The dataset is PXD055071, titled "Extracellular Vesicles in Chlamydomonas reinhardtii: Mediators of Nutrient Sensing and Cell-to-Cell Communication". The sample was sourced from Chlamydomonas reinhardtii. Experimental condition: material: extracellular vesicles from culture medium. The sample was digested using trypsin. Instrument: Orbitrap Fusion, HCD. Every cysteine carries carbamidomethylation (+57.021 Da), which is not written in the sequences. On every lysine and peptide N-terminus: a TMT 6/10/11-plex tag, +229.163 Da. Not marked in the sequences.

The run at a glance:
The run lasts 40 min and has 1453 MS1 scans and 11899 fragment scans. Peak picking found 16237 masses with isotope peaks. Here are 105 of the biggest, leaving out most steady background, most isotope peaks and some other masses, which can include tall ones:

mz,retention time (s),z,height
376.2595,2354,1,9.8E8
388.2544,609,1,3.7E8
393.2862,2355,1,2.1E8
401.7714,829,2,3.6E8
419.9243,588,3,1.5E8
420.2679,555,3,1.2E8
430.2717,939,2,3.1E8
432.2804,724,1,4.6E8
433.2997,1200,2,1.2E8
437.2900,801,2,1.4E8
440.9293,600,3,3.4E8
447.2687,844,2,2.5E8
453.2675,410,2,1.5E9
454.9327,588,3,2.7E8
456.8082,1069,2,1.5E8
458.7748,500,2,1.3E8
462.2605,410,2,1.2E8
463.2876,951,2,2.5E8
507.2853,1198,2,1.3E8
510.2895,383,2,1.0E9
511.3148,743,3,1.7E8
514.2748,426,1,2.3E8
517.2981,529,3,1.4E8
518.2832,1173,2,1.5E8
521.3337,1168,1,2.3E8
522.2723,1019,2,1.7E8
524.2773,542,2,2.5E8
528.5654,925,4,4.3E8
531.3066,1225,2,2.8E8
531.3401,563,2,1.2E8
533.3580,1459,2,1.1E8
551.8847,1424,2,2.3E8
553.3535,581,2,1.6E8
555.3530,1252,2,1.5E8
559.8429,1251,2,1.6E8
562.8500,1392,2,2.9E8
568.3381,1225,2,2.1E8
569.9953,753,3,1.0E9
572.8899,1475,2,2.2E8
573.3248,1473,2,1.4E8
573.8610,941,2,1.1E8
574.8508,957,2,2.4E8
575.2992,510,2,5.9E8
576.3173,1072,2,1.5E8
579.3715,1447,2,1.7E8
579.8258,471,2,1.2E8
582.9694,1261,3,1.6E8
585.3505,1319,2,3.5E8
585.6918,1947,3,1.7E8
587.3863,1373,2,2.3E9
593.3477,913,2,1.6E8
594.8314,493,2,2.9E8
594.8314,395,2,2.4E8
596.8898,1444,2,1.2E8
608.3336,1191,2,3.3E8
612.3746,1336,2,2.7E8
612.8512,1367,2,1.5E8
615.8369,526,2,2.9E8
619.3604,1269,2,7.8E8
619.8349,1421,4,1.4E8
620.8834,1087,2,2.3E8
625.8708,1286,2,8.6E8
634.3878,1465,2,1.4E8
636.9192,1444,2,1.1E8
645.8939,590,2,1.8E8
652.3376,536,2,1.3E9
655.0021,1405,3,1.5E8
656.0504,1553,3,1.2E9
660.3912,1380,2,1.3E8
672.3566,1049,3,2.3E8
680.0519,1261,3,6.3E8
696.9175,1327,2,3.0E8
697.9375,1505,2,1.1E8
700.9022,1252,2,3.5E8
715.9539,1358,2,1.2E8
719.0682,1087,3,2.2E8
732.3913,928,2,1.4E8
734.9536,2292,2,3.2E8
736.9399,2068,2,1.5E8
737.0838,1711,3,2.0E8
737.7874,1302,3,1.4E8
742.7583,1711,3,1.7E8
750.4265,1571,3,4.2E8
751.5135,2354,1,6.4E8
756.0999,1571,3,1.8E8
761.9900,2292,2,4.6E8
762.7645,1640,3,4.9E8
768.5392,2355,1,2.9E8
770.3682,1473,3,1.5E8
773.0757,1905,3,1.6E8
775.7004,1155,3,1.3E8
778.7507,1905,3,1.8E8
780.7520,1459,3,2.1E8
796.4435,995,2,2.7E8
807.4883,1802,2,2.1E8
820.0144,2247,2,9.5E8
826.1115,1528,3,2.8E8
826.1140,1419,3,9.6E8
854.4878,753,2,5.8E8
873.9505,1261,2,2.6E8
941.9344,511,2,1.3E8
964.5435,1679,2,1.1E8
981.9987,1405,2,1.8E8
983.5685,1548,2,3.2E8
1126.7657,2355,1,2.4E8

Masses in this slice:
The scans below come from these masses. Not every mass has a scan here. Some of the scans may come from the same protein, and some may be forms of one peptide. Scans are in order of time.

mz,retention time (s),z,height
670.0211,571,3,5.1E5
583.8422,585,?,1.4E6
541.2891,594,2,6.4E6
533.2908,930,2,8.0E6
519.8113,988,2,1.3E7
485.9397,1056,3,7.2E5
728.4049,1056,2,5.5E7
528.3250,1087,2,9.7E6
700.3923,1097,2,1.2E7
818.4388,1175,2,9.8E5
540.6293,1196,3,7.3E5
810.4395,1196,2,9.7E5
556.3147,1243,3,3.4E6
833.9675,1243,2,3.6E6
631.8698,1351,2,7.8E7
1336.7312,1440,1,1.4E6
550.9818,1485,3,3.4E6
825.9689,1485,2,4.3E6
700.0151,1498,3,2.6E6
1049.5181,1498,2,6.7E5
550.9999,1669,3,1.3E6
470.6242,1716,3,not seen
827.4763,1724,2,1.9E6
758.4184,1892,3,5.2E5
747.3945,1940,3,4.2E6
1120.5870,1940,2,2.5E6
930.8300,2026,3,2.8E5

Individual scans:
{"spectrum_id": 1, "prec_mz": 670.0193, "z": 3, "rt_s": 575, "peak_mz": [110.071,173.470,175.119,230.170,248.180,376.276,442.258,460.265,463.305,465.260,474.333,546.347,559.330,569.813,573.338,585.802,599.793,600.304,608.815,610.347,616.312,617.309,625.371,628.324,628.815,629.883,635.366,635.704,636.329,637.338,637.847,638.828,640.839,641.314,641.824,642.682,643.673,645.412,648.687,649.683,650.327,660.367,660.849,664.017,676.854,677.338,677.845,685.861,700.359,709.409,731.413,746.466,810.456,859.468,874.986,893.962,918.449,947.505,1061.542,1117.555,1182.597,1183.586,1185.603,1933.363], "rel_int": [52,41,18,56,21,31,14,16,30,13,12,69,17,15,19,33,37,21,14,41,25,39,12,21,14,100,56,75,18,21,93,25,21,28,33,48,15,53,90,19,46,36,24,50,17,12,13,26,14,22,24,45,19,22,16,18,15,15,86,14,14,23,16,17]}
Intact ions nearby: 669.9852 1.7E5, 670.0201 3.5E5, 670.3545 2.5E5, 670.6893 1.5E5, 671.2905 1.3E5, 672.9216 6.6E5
ID: ETVTAQSDHTVM[+15.9949]SK (prob. 0.99)
Explained peaks: 376.276 = y1; 463.305 = y2; 610.347 = y3; 709.409 = y4; 810.456 = y5; 947.505 = y6; 460.265 = b2; 559.330 = b3; 660.367 = b4; 731.413 = b5; 859.468 = b6; 1061.542 = b8; 599.793 = b9²⁺; 650.327 = b10²⁺; 546.347 = y3-CH4SO; 645.412 = y4-CH4SO; 465.260 = y6-H2O²⁺; 442.258 = b2-H2O; 641.314 = b10-H2O²⁺; 648.687 = parent-CH4SO³⁺; 664.017 = parent-H2O³⁺; 110.071 = H immonium; 230.170 = cleaved tag

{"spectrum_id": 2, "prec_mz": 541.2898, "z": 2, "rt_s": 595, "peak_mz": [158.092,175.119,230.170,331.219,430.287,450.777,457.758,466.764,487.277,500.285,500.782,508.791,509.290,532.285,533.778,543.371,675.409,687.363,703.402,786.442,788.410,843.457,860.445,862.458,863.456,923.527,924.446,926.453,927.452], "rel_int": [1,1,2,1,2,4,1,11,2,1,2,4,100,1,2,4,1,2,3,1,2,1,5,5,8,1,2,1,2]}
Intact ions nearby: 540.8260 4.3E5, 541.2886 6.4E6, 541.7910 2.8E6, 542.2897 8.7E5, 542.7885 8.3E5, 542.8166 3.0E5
ID: TVLCM[+15.9949]GR (prob. 0.90)
Explained peaks: 175.119 = y1; 331.219 = b1; 430.287 = b2; 543.371 = b3; 703.402 = b4; 158.092 = y1-NH3; 687.363 = y6-CH4SO; 786.442 = b5-CH4SO; 843.457 = b6-CH4SO; 675.409 = a4; 509.290 = parent-CH4SO²⁺; 532.285 = parent-H2O²⁺; 230.170 = cleaved tag

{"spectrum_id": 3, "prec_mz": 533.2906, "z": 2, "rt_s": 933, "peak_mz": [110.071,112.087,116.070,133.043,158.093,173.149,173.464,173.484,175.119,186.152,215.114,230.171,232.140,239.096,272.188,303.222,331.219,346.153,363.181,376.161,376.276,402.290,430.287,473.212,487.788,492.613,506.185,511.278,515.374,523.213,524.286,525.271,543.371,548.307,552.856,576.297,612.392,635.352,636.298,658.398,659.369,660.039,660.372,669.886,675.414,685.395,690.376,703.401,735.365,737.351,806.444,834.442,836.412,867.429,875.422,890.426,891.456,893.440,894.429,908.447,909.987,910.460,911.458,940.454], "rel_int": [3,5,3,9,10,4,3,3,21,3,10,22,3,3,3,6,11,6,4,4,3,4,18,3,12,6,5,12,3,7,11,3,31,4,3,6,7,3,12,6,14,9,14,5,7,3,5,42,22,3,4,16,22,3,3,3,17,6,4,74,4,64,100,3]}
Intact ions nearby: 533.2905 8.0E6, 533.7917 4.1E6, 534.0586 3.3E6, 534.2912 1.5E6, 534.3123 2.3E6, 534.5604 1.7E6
Against scan 2, the neutral mass is about 16.00 Da lighter. Shared peaks include scan 2's b1, b2, b3, b4 and y1.
ID: TVLCMGR (prob. 0.99)
Explained peaks: 175.119 = y1; 232.140 = y2; 363.181 = y3; 523.213 = y4; 636.298 = y5; 735.365 = y6; 331.219 = b1; 430.287 = b2; 543.371 = b3; 703.401 = b4; 834.442 = b5; 891.456 = b6; 158.093 = y1-NH3; 215.114 = y2-NH3; 346.153 = y3-NH3; 506.185 = y4-NH3; 685.395 = b4-H2O; 303.222 = a1; 402.290 = a2; 515.374 = a3; 806.444 = a5; 524.286 = parent-H2O²⁺; 112.087 = R-NH3 immonium; 133.043 = C(cam) immonium; 230.171 = cleaved tag

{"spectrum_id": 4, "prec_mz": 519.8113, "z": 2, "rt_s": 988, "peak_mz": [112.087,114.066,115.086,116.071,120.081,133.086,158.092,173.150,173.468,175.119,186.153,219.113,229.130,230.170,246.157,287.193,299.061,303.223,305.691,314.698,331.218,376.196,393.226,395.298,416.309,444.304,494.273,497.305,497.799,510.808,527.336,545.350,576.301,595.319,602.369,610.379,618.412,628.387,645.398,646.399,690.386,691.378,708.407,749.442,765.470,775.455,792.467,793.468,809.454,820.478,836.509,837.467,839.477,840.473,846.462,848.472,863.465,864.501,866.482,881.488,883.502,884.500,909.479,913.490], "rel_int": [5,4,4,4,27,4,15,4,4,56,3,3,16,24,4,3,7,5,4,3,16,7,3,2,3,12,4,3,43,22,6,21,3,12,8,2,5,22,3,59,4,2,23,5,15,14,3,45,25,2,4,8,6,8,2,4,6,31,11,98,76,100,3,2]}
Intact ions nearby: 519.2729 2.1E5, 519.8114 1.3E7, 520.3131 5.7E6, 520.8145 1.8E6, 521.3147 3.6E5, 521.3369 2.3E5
ID: TLTTFAR (prob. 0.99)
Explained peaks: 175.119 = y1; 246.157 = y2; 393.226 = y3; 494.273 = y4; 595.319 = y5; 708.407 = y6; 331.218 = b1; 444.304 = b2; 545.350 = b3; 646.399 = b4; 793.468 = b5; 864.501 = b6; 158.092 = y1-NH3; 229.130 = y2-NH3; 376.196 = y3-NH3; 691.378 = y6-NH3; 527.336 = b3-H2O; 628.387 = b4-H2O; 775.455 = b5-H2O; 303.223 = a1; 416.309 = a2; 765.470 = a5; 836.509 = a6; 510.808 = parent-H2O²⁺; 219.113 = internal-FA; 112.087 = R-NH3 immonium; 120.081 = F immonium; 230.170 = cleaved tag

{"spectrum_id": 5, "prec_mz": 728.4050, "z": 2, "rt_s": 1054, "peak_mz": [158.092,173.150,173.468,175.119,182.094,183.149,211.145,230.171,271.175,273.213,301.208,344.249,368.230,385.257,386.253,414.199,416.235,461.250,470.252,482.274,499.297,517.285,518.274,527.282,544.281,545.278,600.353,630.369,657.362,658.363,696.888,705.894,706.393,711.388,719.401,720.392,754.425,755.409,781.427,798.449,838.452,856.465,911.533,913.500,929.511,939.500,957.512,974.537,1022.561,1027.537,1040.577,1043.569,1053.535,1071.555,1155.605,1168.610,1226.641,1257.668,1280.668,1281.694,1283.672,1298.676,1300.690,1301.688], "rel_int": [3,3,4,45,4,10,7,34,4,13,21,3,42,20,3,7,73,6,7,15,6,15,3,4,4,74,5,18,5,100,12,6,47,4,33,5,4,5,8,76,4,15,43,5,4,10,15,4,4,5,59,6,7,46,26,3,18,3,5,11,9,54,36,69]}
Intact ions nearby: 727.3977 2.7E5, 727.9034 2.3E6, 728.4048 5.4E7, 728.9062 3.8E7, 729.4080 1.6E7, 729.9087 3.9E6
ID: ADELPTTNPIR (prob. 0.99)
Explained peaks: 175.119 = y1; 385.257 = y3; 499.297 = y4; 600.353 = y5; 798.449 = y7; 911.533 = y8; 1040.577 = y9; 1155.605 = y10; 301.208 = b1; 416.235 = b2; 545.278 = b3; 658.363 = b4; 755.409 = b5; 856.465 = b6; 957.512 = b7; 1071.555 = b8; 1168.610 = b9; 1281.694 = b10; 158.092 = y1-NH3; 271.175 = y2-NH3; 368.230 = y3-NH3; 482.274 = y4-NH3; 781.427 = y7-NH3; 1022.561 = y9-H2O; 838.452 = b6-H2O; 939.500 = b7-H2O; 1053.535 = b8-H2O; 273.213 = a1; 517.285 = a3; 630.369 = a4; 929.511 = a7; 719.401 = parent-H2O²⁺; 183.149 = internal-LP-CO; 211.145 = internal-LP; 414.199 = internal-PTTN; 230.171 = cleaved tag

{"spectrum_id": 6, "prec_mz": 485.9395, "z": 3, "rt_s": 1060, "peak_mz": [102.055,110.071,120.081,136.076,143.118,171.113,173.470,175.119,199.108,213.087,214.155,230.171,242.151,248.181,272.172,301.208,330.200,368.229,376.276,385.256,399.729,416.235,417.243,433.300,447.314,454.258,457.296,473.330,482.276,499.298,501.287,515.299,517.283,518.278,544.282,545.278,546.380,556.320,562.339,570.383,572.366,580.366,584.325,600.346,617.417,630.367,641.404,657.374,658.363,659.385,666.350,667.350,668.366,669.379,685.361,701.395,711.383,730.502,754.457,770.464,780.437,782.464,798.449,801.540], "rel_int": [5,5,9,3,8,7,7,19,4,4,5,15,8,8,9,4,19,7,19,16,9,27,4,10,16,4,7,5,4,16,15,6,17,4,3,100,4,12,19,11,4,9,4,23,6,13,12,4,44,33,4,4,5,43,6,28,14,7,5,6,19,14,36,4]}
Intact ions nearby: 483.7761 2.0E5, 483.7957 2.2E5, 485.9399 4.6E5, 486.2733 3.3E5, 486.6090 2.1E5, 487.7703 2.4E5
Same neutral mass as scan 5, in a different charge state and at about the same time. Recurring here: scan 5's b2, b3, b4, y1, y3, y4, y5 and y7.
ID: ADELPTTNPIR (prob. 0.99)
Explained peaks: 175.119 = y1; 385.256 = y3; 499.298 = y4; 600.346 = y5; 701.395 = y6; 798.449 = y7; 399.729 = y7²⁺; 301.208 = b1; 416.235 = b2; 545.278 = b3; 658.363 = b4; 368.229 = y3-NH3; 482.276 = y4-NH3; 780.437 = y7-H2O; 517.283 = a3; 630.367 = a4; 171.113 = internal-PT-CO; 199.108 = internal-PT; 102.055 = E immonium; 230.171 = cleaved tag

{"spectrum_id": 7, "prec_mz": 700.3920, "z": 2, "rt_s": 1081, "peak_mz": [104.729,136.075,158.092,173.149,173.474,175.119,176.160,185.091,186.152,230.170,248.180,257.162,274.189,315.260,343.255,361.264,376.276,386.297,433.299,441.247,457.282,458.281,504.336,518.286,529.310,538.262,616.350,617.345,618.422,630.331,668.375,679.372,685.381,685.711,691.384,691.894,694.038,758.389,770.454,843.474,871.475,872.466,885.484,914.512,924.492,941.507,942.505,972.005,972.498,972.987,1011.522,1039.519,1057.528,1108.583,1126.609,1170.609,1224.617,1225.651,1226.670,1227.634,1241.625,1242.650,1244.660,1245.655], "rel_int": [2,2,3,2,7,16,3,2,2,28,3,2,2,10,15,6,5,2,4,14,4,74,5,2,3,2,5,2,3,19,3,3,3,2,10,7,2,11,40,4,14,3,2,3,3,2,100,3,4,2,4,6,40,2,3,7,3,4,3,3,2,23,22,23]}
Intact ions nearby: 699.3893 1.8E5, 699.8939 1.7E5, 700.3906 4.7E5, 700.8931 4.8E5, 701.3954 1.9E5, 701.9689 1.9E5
ID: LDGDAGLAPSVR (prob. 0.99)
Explained peaks: 175.119 = y1; 274.189 = y2; 529.310 = y5; 770.454 = y8; 885.484 = y9; 1057.528 = y11; 343.255 = b1; 458.281 = b2; 630.331 = b4; 758.389 = b6; 871.475 = b7; 942.505 = b8; 1126.609 = b10; 1225.651 = b11; 158.092 = y1-NH3; 257.162 = y2-NH3; 441.247 = y4-NH3; 1039.519 = y11-H2O; 924.492 = b8-H2O; 1108.583 = b10-H2O; 315.260 = a1; 843.474 = a7; 914.512 = a8; 691.384 = parent-H2O²⁺; 185.091 = internal-PS; 230.170 = cleaved tag

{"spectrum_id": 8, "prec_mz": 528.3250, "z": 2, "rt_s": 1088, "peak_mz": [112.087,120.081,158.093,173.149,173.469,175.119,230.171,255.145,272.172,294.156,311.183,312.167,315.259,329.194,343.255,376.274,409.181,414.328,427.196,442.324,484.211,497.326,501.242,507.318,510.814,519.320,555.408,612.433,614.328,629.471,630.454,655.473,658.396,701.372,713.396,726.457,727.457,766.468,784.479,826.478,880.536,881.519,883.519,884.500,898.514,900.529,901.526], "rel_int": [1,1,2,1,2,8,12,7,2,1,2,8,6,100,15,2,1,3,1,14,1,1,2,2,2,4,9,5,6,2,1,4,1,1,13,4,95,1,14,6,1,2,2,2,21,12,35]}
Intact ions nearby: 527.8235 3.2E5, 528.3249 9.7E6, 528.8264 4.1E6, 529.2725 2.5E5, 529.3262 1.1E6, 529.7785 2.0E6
ID: LVLGDGPR (prob. 0.99)
Explained peaks: 175.119 = y1; 272.172 = y2; 329.194 = y3; 501.242 = y5; 614.328 = y6; 713.396 = y7; 343.255 = b1; 442.324 = b2; 555.408 = b3; 612.433 = b4; 727.457 = b5; 784.479 = b6; 158.093 = y1-NH3; 255.145 = y2-NH3; 311.183 = y3-H2O; 312.167 = y3-NH3; 427.196 = y4-NH3; 484.211 = y5-NH3; 766.468 = b6-H2O; 315.259 = a1; 414.328 = a2; 519.320 = parent-H2O²⁺; 112.087 = R-NH3 immonium; 230.171 = cleaved tag

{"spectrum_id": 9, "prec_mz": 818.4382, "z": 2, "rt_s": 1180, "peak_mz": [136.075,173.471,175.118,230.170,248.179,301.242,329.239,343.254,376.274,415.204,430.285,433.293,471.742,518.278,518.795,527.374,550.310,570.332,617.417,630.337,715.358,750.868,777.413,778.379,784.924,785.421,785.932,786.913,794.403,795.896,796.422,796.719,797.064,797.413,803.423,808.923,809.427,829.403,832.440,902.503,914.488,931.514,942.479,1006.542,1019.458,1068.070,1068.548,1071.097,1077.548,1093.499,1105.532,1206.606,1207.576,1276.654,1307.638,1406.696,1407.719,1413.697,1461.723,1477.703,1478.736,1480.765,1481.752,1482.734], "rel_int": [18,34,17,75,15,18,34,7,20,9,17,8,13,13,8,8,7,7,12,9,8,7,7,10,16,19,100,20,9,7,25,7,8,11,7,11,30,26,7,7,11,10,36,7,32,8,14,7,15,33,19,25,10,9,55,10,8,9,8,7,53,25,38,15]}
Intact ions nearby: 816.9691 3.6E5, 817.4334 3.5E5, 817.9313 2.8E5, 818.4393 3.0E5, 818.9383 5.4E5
ID: VTLGW[+31.9898]STAQAAGGR (prob. 0.40); or other (prob. 0.60)
Explained peaks: 175.118 = y1; 630.337 = y7; 1093.499 = y11; 1206.606 = y12; 1307.638 = y13; 329.239 = b1; 430.285 = b2; 1006.542 = b7; 1276.654 = b10; 1019.458 = y10-NH3; 301.242 = a1; 809.427 = parent-H2O²⁺; 230.170 = cleaved tag

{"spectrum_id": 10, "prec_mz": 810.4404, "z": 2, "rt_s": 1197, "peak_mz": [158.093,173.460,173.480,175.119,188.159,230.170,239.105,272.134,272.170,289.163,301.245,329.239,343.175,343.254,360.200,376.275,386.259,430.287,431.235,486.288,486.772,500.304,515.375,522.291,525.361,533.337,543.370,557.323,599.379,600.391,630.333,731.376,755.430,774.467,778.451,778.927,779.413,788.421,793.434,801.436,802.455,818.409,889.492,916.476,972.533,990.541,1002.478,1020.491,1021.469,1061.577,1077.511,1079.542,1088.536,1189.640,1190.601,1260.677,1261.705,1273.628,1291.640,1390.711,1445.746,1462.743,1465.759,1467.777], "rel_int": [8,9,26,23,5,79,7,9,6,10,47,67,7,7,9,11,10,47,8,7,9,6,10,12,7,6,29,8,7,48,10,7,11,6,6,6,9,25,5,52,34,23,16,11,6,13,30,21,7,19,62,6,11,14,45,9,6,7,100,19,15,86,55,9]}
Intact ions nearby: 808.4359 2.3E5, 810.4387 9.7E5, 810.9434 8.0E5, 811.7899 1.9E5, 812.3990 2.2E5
ID: VTLGW[+15.9949]STAQAAGGR (prob. 0.90)
Explained peaks: 175.119 = y1; 289.163 = y3; 360.200 = y4; 431.235 = y5; 630.333 = y7; 731.376 = y8; 818.409 = y9; 1020.491 = y10; 1077.511 = y11; 1190.601 = y12; 1291.640 = y13; 329.239 = b1; 430.287 = b2; 543.370 = b3; 600.391 = b4; 802.455 = b5; 889.492 = b6; 990.541 = b7; 1061.577 = b8; 1189.640 = b9; 1260.677 = b10; 1445.746 = b13; 158.093 = y1-NH3; 272.134 = y3-NH3; 343.175 = y4-NH3; 1002.478 = y10-H2O; 1273.628 = y13-H2O; 525.361 = b3-H2O; 972.533 = b7-H2O; 301.245 = a1; 515.375 = a3; 774.467 = a5; 801.436 = parent-H2O²⁺; 230.170 = cleaved tag

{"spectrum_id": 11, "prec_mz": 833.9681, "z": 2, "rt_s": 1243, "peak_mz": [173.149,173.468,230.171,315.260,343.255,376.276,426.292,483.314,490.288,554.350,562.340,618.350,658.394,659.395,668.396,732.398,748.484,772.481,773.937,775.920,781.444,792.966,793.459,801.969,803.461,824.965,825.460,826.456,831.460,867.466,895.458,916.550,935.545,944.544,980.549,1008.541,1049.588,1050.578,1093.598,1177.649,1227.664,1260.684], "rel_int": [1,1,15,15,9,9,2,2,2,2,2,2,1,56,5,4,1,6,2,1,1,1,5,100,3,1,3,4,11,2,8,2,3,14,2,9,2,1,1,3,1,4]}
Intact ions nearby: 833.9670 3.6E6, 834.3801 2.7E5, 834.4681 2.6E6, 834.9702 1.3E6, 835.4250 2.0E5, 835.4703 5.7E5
ID: IM[+15.9949]GANYIPGEK (prob. 0.99)
Explained peaks: 376.276 = y1; 562.340 = y3; 659.395 = y4; 772.481 = y5; 935.545 = y6; 1049.588 = y7; 1177.649 = y9; 343.255 = b1; 490.288 = b2; 618.350 = b4; 732.398 = b5; 895.458 = b6; 1008.541 = b7; 1260.684 = y10-CH4SO; 426.292 = b2-CH4SO; 483.314 = b3-CH4SO; 554.350 = b4-CH4SO; 668.396 = b5-CH4SO; 831.460 = b6-CH4SO; 944.544 = b7-CH4SO; 1227.664 = b10-CH4SO; 315.260 = a1; 867.466 = a6; 980.549 = a7; 801.969 = parent-CH4SO²⁺; 824.965 = parent-H2O²⁺; 825.460 = parent-NH3²⁺; 230.171 = cleaved tag

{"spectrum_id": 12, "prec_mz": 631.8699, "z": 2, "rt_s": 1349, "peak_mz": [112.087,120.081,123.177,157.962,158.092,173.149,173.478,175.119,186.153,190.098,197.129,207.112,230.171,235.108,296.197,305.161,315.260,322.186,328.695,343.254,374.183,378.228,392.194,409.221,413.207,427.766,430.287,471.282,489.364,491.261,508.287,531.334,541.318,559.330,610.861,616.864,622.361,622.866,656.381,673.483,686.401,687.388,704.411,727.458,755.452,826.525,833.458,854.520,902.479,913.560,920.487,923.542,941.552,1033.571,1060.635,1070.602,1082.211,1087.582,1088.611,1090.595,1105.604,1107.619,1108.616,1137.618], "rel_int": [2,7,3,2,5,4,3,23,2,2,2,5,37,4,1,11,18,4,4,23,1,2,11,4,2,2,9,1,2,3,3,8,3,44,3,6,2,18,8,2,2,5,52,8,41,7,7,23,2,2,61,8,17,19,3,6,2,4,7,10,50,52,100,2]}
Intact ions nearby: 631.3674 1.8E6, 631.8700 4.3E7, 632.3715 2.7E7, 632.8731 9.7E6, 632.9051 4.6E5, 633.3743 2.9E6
ID: ISEPVVSFR (prob. 0.99)
Explained peaks: 175.119 = y1; 322.186 = y2; 409.221 = y3; 508.287 = y4; 704.411 = y6; 833.458 = y7; 920.487 = y8; 343.254 = b1; 430.287 = b2; 559.330 = b3; 656.381 = b4; 755.452 = b5; 854.520 = b6; 941.552 = b7; 1088.611 = b8; 158.092 = y1-NH3; 305.161 = y2-NH3; 392.194 = y3-NH3; 491.261 = y4-NH3; 686.401 = y6-H2O; 687.388 = y6-NH3; 902.479 = y8-H2O; 541.318 = b3-H2O; 923.542 = b7-H2O; 1070.602 = b8-H2O; 315.260 = a1; 531.334 = a3; 727.458 = a5; 826.525 = a6; 913.560 = a7; 622.866 = parent-H2O²⁺; 197.129 = internal-PV; 207.112 = internal-SF-CO; 235.108 = internal-SF; 296.197 = internal-PVV; 413.207 = internal-SEPV; 112.087 = R-NH3 immonium; 120.081 = F immonium; 230.171 = cleaved tag

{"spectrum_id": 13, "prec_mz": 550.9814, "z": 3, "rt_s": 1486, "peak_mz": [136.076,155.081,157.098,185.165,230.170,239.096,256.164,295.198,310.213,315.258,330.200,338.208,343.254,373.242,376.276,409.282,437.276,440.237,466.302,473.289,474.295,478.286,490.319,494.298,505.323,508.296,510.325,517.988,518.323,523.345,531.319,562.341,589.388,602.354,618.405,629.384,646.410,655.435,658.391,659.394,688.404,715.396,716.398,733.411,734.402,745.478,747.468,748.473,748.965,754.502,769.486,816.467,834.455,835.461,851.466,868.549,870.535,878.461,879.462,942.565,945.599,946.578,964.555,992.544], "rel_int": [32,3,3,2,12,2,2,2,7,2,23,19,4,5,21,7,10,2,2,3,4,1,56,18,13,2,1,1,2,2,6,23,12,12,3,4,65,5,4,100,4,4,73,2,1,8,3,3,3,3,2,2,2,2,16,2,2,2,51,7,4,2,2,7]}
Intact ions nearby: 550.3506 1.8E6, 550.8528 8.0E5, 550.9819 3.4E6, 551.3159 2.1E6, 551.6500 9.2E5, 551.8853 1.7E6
Relative to scan 11, this peptide measures about 16.00 Da lighter. Recurring here: scan 11's b1, y1, y3 and y4. Shifted by that mass: that scan's b2 to 474.295, b4 to 602.354, b5 to 716.398, b6 to 879.462, b7 to 992.544.
ID: IMGANYIPGEK (prob. 0.99)
Explained peaks: 376.276 = y1; 505.323 = y2; 562.341 = y3; 659.394 = y4; 330.200 = y4²⁺; 343.254 = b1; 474.295 = b2; 531.319 = b3; 602.354 = b4; 716.398 = b5; 879.462 = b6; 992.544 = b7; 315.258 = a1; 688.404 = a5; 851.466 = a6; 964.555 = a7; 155.081 = internal-PG; 136.076 = Y immonium; 230.170 = cleaved tag

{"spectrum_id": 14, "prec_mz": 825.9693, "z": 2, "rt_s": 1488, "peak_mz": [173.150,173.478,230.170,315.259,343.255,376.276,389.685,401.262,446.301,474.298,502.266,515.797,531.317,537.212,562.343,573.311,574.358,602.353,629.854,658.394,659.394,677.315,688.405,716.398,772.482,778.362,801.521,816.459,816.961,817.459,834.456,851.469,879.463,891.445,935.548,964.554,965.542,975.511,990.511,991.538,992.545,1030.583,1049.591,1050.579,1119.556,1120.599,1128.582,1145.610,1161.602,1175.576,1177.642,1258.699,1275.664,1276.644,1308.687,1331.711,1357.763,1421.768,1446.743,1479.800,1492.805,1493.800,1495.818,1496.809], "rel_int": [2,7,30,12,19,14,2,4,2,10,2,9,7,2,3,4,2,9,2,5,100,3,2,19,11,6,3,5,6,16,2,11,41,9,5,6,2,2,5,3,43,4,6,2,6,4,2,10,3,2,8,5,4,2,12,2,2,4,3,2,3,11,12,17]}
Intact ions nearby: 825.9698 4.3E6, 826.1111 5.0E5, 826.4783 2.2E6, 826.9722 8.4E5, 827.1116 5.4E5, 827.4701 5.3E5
The same neutral mass as scan 13, in a different charge state and at about the same time. Recurring here: scan 13's b3, b4, b5, b6, b7, y1, y3 and y4.
ID: IMGANYIPGEK (prob. 0.99)
Explained peaks: 376.276 = y1; 562.343 = y3; 659.394 = y4; 772.482 = y5; 935.548 = y6; 1049.591 = y7; 1177.642 = y9; 1308.687 = y10; 343.255 = b1; 474.298 = b2; 531.317 = b3; 602.353 = b4; 716.398 = b5; 879.463 = b6; 992.545 = b7; 1275.664 = b10; 975.511 = b7-NH3; 315.259 = a1; 446.301 = a2; 574.358 = a4; 688.405 = a5; 851.469 = a6; 964.554 = a7; 816.961 = parent-H2O²⁺; 817.459 = parent-NH3²⁺; 230.170 = cleaved tag

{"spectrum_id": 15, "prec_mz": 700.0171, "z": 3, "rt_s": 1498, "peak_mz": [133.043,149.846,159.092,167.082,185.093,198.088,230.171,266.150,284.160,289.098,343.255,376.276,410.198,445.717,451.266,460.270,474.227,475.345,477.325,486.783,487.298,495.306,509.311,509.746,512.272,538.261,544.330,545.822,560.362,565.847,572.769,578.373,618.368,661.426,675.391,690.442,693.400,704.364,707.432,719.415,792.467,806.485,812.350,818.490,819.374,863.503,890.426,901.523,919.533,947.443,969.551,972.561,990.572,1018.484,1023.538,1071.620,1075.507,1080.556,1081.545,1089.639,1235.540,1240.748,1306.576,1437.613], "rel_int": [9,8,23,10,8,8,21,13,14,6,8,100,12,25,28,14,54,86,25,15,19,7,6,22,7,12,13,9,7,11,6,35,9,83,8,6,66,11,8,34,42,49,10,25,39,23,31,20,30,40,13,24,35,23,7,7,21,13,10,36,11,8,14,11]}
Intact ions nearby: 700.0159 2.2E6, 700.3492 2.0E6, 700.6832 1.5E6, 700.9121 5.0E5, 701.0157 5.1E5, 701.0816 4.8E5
ID: GSLGCDAGAGCAMWVK (prob. 0.99)
Explained peaks: 376.276 = y1; 475.345 = y2; 661.426 = y3; 792.467 = y4; 863.503 = y5; 1023.538 = y6; 512.272 = y6²⁺; 1080.556 = y7; 544.330 = b4; 704.364 = b5; 890.426 = b7; 947.443 = b8; 1018.484 = b9; 1075.507 = b10; 1235.540 = b11; 1306.576 = b12; 1437.613 = b13; 289.098 = internal-AGC; 133.043 = C(cam) immonium; 159.092 = W immonium; 230.171 = cleaved tag

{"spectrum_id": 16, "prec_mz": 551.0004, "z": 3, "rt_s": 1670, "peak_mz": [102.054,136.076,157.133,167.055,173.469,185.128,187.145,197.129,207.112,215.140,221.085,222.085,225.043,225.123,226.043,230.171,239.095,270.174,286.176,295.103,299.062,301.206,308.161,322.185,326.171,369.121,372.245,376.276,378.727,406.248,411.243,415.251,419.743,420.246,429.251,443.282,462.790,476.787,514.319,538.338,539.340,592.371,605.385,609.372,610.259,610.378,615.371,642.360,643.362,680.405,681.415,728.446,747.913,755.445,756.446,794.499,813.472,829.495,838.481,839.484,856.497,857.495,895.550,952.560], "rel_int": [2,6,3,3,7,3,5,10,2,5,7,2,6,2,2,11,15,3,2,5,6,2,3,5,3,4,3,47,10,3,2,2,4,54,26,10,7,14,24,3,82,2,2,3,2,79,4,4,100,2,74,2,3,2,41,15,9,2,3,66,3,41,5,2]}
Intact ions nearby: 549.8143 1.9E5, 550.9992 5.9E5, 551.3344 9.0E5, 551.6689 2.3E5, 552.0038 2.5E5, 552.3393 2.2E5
ID: AAAAELTLAAYK (prob. 0.99)
Explained peaks: 376.276 = y1; 539.340 = y2; 270.174 = y2²⁺; 610.378 = y3; 681.415 = y4; 794.499 = y5; 895.550 = y6; 301.206 = b1; 372.245 = b2; 443.282 = b3; 514.319 = b4; 643.362 = b5; 756.446 = b6; 857.495 = b7; 592.371 = y3-H2O; 839.484 = b7-H2O; 952.560 = b8-H2O; 615.371 = a5; 728.446 = a6; 829.495 = a7; 157.133 = internal-LA-CO; 185.128 = internal-LA; 187.145 = internal-LT-CO; 197.129 = internal-LT-H2O; 215.140 = internal-LT; 286.176 = internal-TLA; 102.054 = E immonium; 136.076 = Y immonium; 230.171 = cleaved tag

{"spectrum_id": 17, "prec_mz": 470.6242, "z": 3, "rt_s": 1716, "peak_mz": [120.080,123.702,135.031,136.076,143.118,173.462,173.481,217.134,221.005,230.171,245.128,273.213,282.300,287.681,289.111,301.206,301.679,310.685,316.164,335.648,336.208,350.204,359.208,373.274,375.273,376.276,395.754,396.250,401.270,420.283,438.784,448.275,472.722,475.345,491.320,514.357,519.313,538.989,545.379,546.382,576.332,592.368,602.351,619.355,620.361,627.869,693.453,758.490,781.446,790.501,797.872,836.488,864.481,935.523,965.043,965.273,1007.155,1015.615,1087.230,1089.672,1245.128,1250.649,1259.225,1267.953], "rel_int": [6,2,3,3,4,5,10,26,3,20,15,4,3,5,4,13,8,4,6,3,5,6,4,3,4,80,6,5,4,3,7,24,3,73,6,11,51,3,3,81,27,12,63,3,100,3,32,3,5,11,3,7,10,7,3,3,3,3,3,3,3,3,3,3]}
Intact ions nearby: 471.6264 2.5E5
ID: AFATPFAVK (prob. 0.99)
Explained peaks: 376.276 = y1; 475.345 = y2; 546.382 = y3; 693.453 = y4; 790.501 = y5; 395.754 = y5²⁺; 301.206 = b1; 448.275 = b2; 519.313 = b3; 620.361 = b4; 864.481 = b6; 935.523 = b7; 602.351 = b4-H2O; 273.213 = a1; 420.283 = a2; 491.320 = a3; 592.368 = a4; 836.488 = a6; 217.134 = internal-PF-CO; 245.128 = internal-PF; 316.164 = internal-PFA; 120.080 = F immonium; 230.171 = cleaved tag

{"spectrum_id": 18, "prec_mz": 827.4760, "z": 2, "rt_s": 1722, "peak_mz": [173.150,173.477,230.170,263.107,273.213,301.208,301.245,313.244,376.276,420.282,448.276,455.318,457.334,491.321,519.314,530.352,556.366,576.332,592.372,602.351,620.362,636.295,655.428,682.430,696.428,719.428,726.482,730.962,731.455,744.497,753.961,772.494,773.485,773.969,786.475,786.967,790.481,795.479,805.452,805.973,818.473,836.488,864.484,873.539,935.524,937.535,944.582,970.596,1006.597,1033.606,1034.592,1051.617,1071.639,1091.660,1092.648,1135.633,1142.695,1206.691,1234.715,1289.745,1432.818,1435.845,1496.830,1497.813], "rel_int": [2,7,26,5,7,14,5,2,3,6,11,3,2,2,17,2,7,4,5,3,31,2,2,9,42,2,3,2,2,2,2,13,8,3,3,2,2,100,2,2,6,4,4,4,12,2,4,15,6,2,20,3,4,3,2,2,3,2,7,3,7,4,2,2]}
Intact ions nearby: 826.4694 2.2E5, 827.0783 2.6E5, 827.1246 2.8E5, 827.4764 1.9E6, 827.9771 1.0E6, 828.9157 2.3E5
Against scan 17, this peptide measures about 244.09 Da heavier. Recurring here: scan 17's b1, b2, b3, b4, b6 and b7. Shifted by that mass: that scan's y2 to 719.428 (y4 here), y3 to 790.481 (y5 here), y4 to 937.535 (y6 here).
ID: AFATPFAVKPM[+15.9949] (prob. 0.80); or AFATPFAVKP[+15.9949]M (prob. 0.15)
Explained peaks under the best match: 263.107 = y2; 719.428 = y4; 790.481 = y5; 937.535 = y6; 1135.633 = y8; 1206.691 = y9; 301.208 = b1; 448.276 = b2; 519.314 = b3; 620.362 = b4; 864.484 = b6; 935.524 = b7; 1034.592 = b8; 696.428 = b9²⁺; 556.366 = y3-CH4SO; 873.539 = y6-CH4SO; 970.596 = y7-CH4SO; 1071.639 = y8-CH4SO; 1289.745 = y10-CH4SO; 602.351 = b4-H2O; 273.213 = a1; 420.282 = a2; 491.321 = a3; 836.488 = a6; 1006.597 = a8; 795.479 = parent-CH4SO²⁺; 818.473 = parent-H2O²⁺; 772.494 = internal-PFAVK; 230.170 = cleaved tag

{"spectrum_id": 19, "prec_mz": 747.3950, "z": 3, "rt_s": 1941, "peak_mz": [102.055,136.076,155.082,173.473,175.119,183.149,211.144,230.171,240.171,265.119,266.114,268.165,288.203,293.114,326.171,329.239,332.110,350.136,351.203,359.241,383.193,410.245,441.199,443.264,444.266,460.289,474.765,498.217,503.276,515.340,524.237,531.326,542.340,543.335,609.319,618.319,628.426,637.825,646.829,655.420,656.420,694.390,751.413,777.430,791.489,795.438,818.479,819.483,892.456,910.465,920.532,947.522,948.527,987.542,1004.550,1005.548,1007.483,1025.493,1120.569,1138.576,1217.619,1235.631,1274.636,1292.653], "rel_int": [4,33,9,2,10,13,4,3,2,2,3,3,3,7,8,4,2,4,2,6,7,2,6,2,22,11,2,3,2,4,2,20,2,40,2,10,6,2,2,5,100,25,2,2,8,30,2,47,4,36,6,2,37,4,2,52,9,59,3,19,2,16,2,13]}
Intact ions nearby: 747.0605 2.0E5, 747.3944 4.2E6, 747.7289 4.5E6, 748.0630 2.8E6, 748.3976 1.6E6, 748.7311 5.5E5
ID: VDVLYEGPLDDTYATAIR (prob. 0.99)
Explained peaks: 175.119 = y1; 288.203 = y2; 359.241 = y3; 460.289 = y4; 531.326 = y5; 694.390 = y6; 795.438 = y7; 910.465 = y8; 1025.493 = y9; 1138.576 = y10; 1235.631 = y11; 618.319 = y11²⁺; 1292.653 = y12; 646.829 = y12²⁺; 329.239 = b1; 444.266 = b2; 543.335 = b3; 656.420 = b4; 819.483 = b5; 948.527 = b6; 1005.548 = b7; 443.264 = y4-NH3; 777.430 = y7-H2O; 892.456 = y8-H2O; 1007.483 = y9-H2O; 1120.569 = y10-H2O; 1217.619 = y11-H2O; 609.319 = y11-H2O²⁺; 1274.636 = y12-H2O; 637.825 = y12-H2O²⁺; 987.542 = b7-H2O; 515.340 = a3; 628.426 = a4; 791.489 = a5; 920.532 = a6; 155.082 = internal-GP; 183.149 = internal-PL-CO; 211.144 = internal-PL; 265.119 = internal-TY; 268.165 = internal-GPL; 293.114 = internal-YE; 326.171 = internal-PLD; 332.110 = internal-DDT; 350.136 = internal-YEG; 383.193 = internal-GPLD; 441.199 = internal-PLDD; 102.055 = E immonium; 136.076 = Y immonium; 230.171 = cleaved tag

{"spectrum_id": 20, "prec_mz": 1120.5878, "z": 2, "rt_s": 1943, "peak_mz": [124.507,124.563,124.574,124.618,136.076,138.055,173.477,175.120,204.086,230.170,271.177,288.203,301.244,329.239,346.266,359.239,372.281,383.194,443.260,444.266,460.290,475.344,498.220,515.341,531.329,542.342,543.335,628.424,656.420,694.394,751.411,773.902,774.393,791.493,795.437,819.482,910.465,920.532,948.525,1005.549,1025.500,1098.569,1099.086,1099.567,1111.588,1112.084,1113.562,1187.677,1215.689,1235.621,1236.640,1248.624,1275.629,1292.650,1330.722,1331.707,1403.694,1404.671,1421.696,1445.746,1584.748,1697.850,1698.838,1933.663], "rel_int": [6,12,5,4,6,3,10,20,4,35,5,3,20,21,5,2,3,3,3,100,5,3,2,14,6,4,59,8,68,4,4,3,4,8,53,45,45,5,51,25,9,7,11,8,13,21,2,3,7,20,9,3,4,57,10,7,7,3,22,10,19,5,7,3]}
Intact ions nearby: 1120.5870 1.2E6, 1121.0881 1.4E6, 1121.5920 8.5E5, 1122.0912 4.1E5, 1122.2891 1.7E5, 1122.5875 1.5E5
Same neutral mass as scan 19, in a different charge state and at about the same time. Recurring here: that scan's y4, y5, y6, y7, y8, y9, y11 and y12.
ID: VDVLYEGPLDDTYATAIR (prob. 0.99)
Explained peaks: 175.120 = y1; 288.203 = y2; 359.239 = y3; 460.290 = y4; 531.329 = y5; 694.394 = y6; 795.437 = y7; 910.465 = y8; 1025.500 = y9; 1235.621 = y11; 1292.650 = y12; 1421.696 = y13; 1584.748 = y14; 1697.850 = y15; 329.239 = b1; 444.266 = b2; 543.335 = b3; 656.420 = b4; 819.482 = b5; 948.525 = b6; 1005.549 = b7; 1215.689 = b9; 1330.722 = b10; 1445.746 = b11; 271.177 = y2-NH3; 443.260 = y4-NH3; 1275.629 = y12-NH3; 1403.694 = y13-H2O; 1404.671 = y13-NH3; 301.244 = a1; 515.341 = a3; 628.424 = a4; 791.493 = a5; 920.532 = a6; 1111.588 = parent-H2O²⁺; 1112.084 = parent-NH3²⁺; 383.194 = internal-GPLD; 136.076 = Y immonium; 230.170 = cleaved tag

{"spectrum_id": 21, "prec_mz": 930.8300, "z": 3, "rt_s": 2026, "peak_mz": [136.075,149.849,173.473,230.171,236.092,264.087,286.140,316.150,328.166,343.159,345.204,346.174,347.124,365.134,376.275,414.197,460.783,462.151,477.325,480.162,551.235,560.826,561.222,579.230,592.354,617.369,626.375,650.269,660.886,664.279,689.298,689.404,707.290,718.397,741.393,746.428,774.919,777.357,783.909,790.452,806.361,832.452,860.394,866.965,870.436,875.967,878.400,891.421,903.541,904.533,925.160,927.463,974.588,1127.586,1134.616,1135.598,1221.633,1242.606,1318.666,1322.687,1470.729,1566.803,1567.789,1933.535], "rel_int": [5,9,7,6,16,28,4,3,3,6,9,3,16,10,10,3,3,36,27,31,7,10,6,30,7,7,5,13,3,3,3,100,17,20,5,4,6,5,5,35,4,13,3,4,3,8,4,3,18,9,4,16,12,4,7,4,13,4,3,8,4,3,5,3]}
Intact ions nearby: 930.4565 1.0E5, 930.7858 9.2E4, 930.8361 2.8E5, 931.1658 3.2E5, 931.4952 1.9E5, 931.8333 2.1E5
ID: KAFDEAISDLDSLGEDSYK (prob. 0.99)
Explained peaks: 376.275 = y1; 626.375 = y3; 741.393 = y4; 870.436 = y5; 927.463 = y6; 1127.586 = y8; 1242.606 = y9; 1470.729 = y11; 460.783 = b4²⁺; 560.826 = b6²⁺; 617.369 = b7²⁺; 660.886 = b8²⁺; 718.397 = b9²⁺; 832.452 = b11²⁺; 875.967 = b12²⁺; 903.541 = b4-NH3; 866.965 = b12-H2O²⁺; 925.160 = parent-NH3³⁺; 316.150 = internal-ISD; 136.075 = Y immonium; 230.171 = cleaved tag

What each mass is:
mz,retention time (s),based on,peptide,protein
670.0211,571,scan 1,ETVTAQSDHTVM[+15.9949]SK,"Elongation factor Tu, chloroplastic (A8JHX9)"
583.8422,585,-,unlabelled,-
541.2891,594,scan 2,TVLCM[+15.9949]GR,"Elongation factor Tu, chloroplastic (A8JHX9)"
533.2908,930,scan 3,TVLCMGR,"Elongation factor Tu, chloroplastic (A8JHX9)"
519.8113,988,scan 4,TLTTFAR,"Elongation factor Tu, chloroplastic (A8JHX9)"
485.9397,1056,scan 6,ADELPTTNPIR,erb14
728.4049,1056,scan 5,ADELPTTNPIR,erb14
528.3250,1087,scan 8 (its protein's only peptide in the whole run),LVLGDGPR,SRCR domain-containing protein (A0A2K3DBQ8) (rests on one peptide)
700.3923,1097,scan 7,LDGDAGLAPSVR,Peptidase M11 gametolysin domain-containing protein (A0A2K3DRV8)
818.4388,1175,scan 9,VTLGW[+31.9898]STAQAAGGR (only a guess),"Pherophorin-C6 protein (Q3HTK1), if the peptide is right"
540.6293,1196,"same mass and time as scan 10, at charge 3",VTLGW[+15.9949]STAQAAGGR,Pherophorin-C6 protein (Q3HTK1)
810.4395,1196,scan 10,VTLGW[+15.9949]STAQAAGGR,Pherophorin-C6 protein (Q3HTK1)
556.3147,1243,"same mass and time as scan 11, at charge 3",IM[+15.9949]GANYIPGEK,"Elongation factor Tu, chloroplastic (A8JHX9)"
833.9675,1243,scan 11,IM[+15.9949]GANYIPGEK,"Elongation factor Tu, chloroplastic (A8JHX9)"
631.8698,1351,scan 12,ISEPVVSFR,"Elongation factor Tu, chloroplastic (A8JHX9)"
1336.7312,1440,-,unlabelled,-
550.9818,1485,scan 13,IMGANYIPGEK,"Elongation factor Tu, chloroplastic (A8JHX9)"
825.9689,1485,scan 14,IMGANYIPGEK,"Elongation factor Tu, chloroplastic (A8JHX9)"
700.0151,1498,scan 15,GSLGCDAGAGCAMWVK,Peptidase M11 gametolysin domain-containing protein (A0A2K3DRV8)
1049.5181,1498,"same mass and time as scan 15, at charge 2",GSLGCDAGAGCAMWVK,Peptidase M11 gametolysin domain-containing protein (A0A2K3DRV8)
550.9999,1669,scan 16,AAAAELTLAAYK,erb14
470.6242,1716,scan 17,AFATPFAVK,Pherophorin-C6 protein (Q3HTK1)
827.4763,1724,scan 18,AFATPFAVKPM[+15.9949] (site uncertain),Pherophorin-C6 protein (Q3HTK1)
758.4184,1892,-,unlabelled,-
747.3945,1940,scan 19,VDVLYEGPLDDTYATAIR,"Elongation factor Tu, chloroplastic (A8JHX9)"
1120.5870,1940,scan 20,VDVLYEGPLDDTYATAIR,"Elongation factor Tu, chloroplastic (A8JHX9)"
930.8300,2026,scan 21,KAFDEAISDLDSLGEDSYK,erb14

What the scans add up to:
- Scans 1, 2, 3, 4, 11, 12, 13, 14, 19 and 20: 6 peptides of Elongation factor Tu, chloroplastic (CHLRE_12g516200v5, A8JHX9). These scans cover residues 221-227, 353-370, 413-423, 434-440 and 559-581 of its 845 residues.
- Scans 5, 6, 16 and 21: 3 peptides of 14-3-3-like protein (erb14, Q7X7A7). These scans cover residues 147-158, 164-174 and 201-219 of its 247 residues.
- Scans 7 and 15: 2 peptides of Peptidase M11 gametolysin domain-containing protein (CHLRE_05g232600v5, A0A2K3DRV8). These scans cover residues 287-302 and 431-442 of its 554 residues.
- Scans 10, 17 and 18: 3 peptides of Pherophorin-C6 protein (Q3HTK1). These scans cover residues 354-364 and 445-458 of its 501 residues. Scan 9 may belong here too.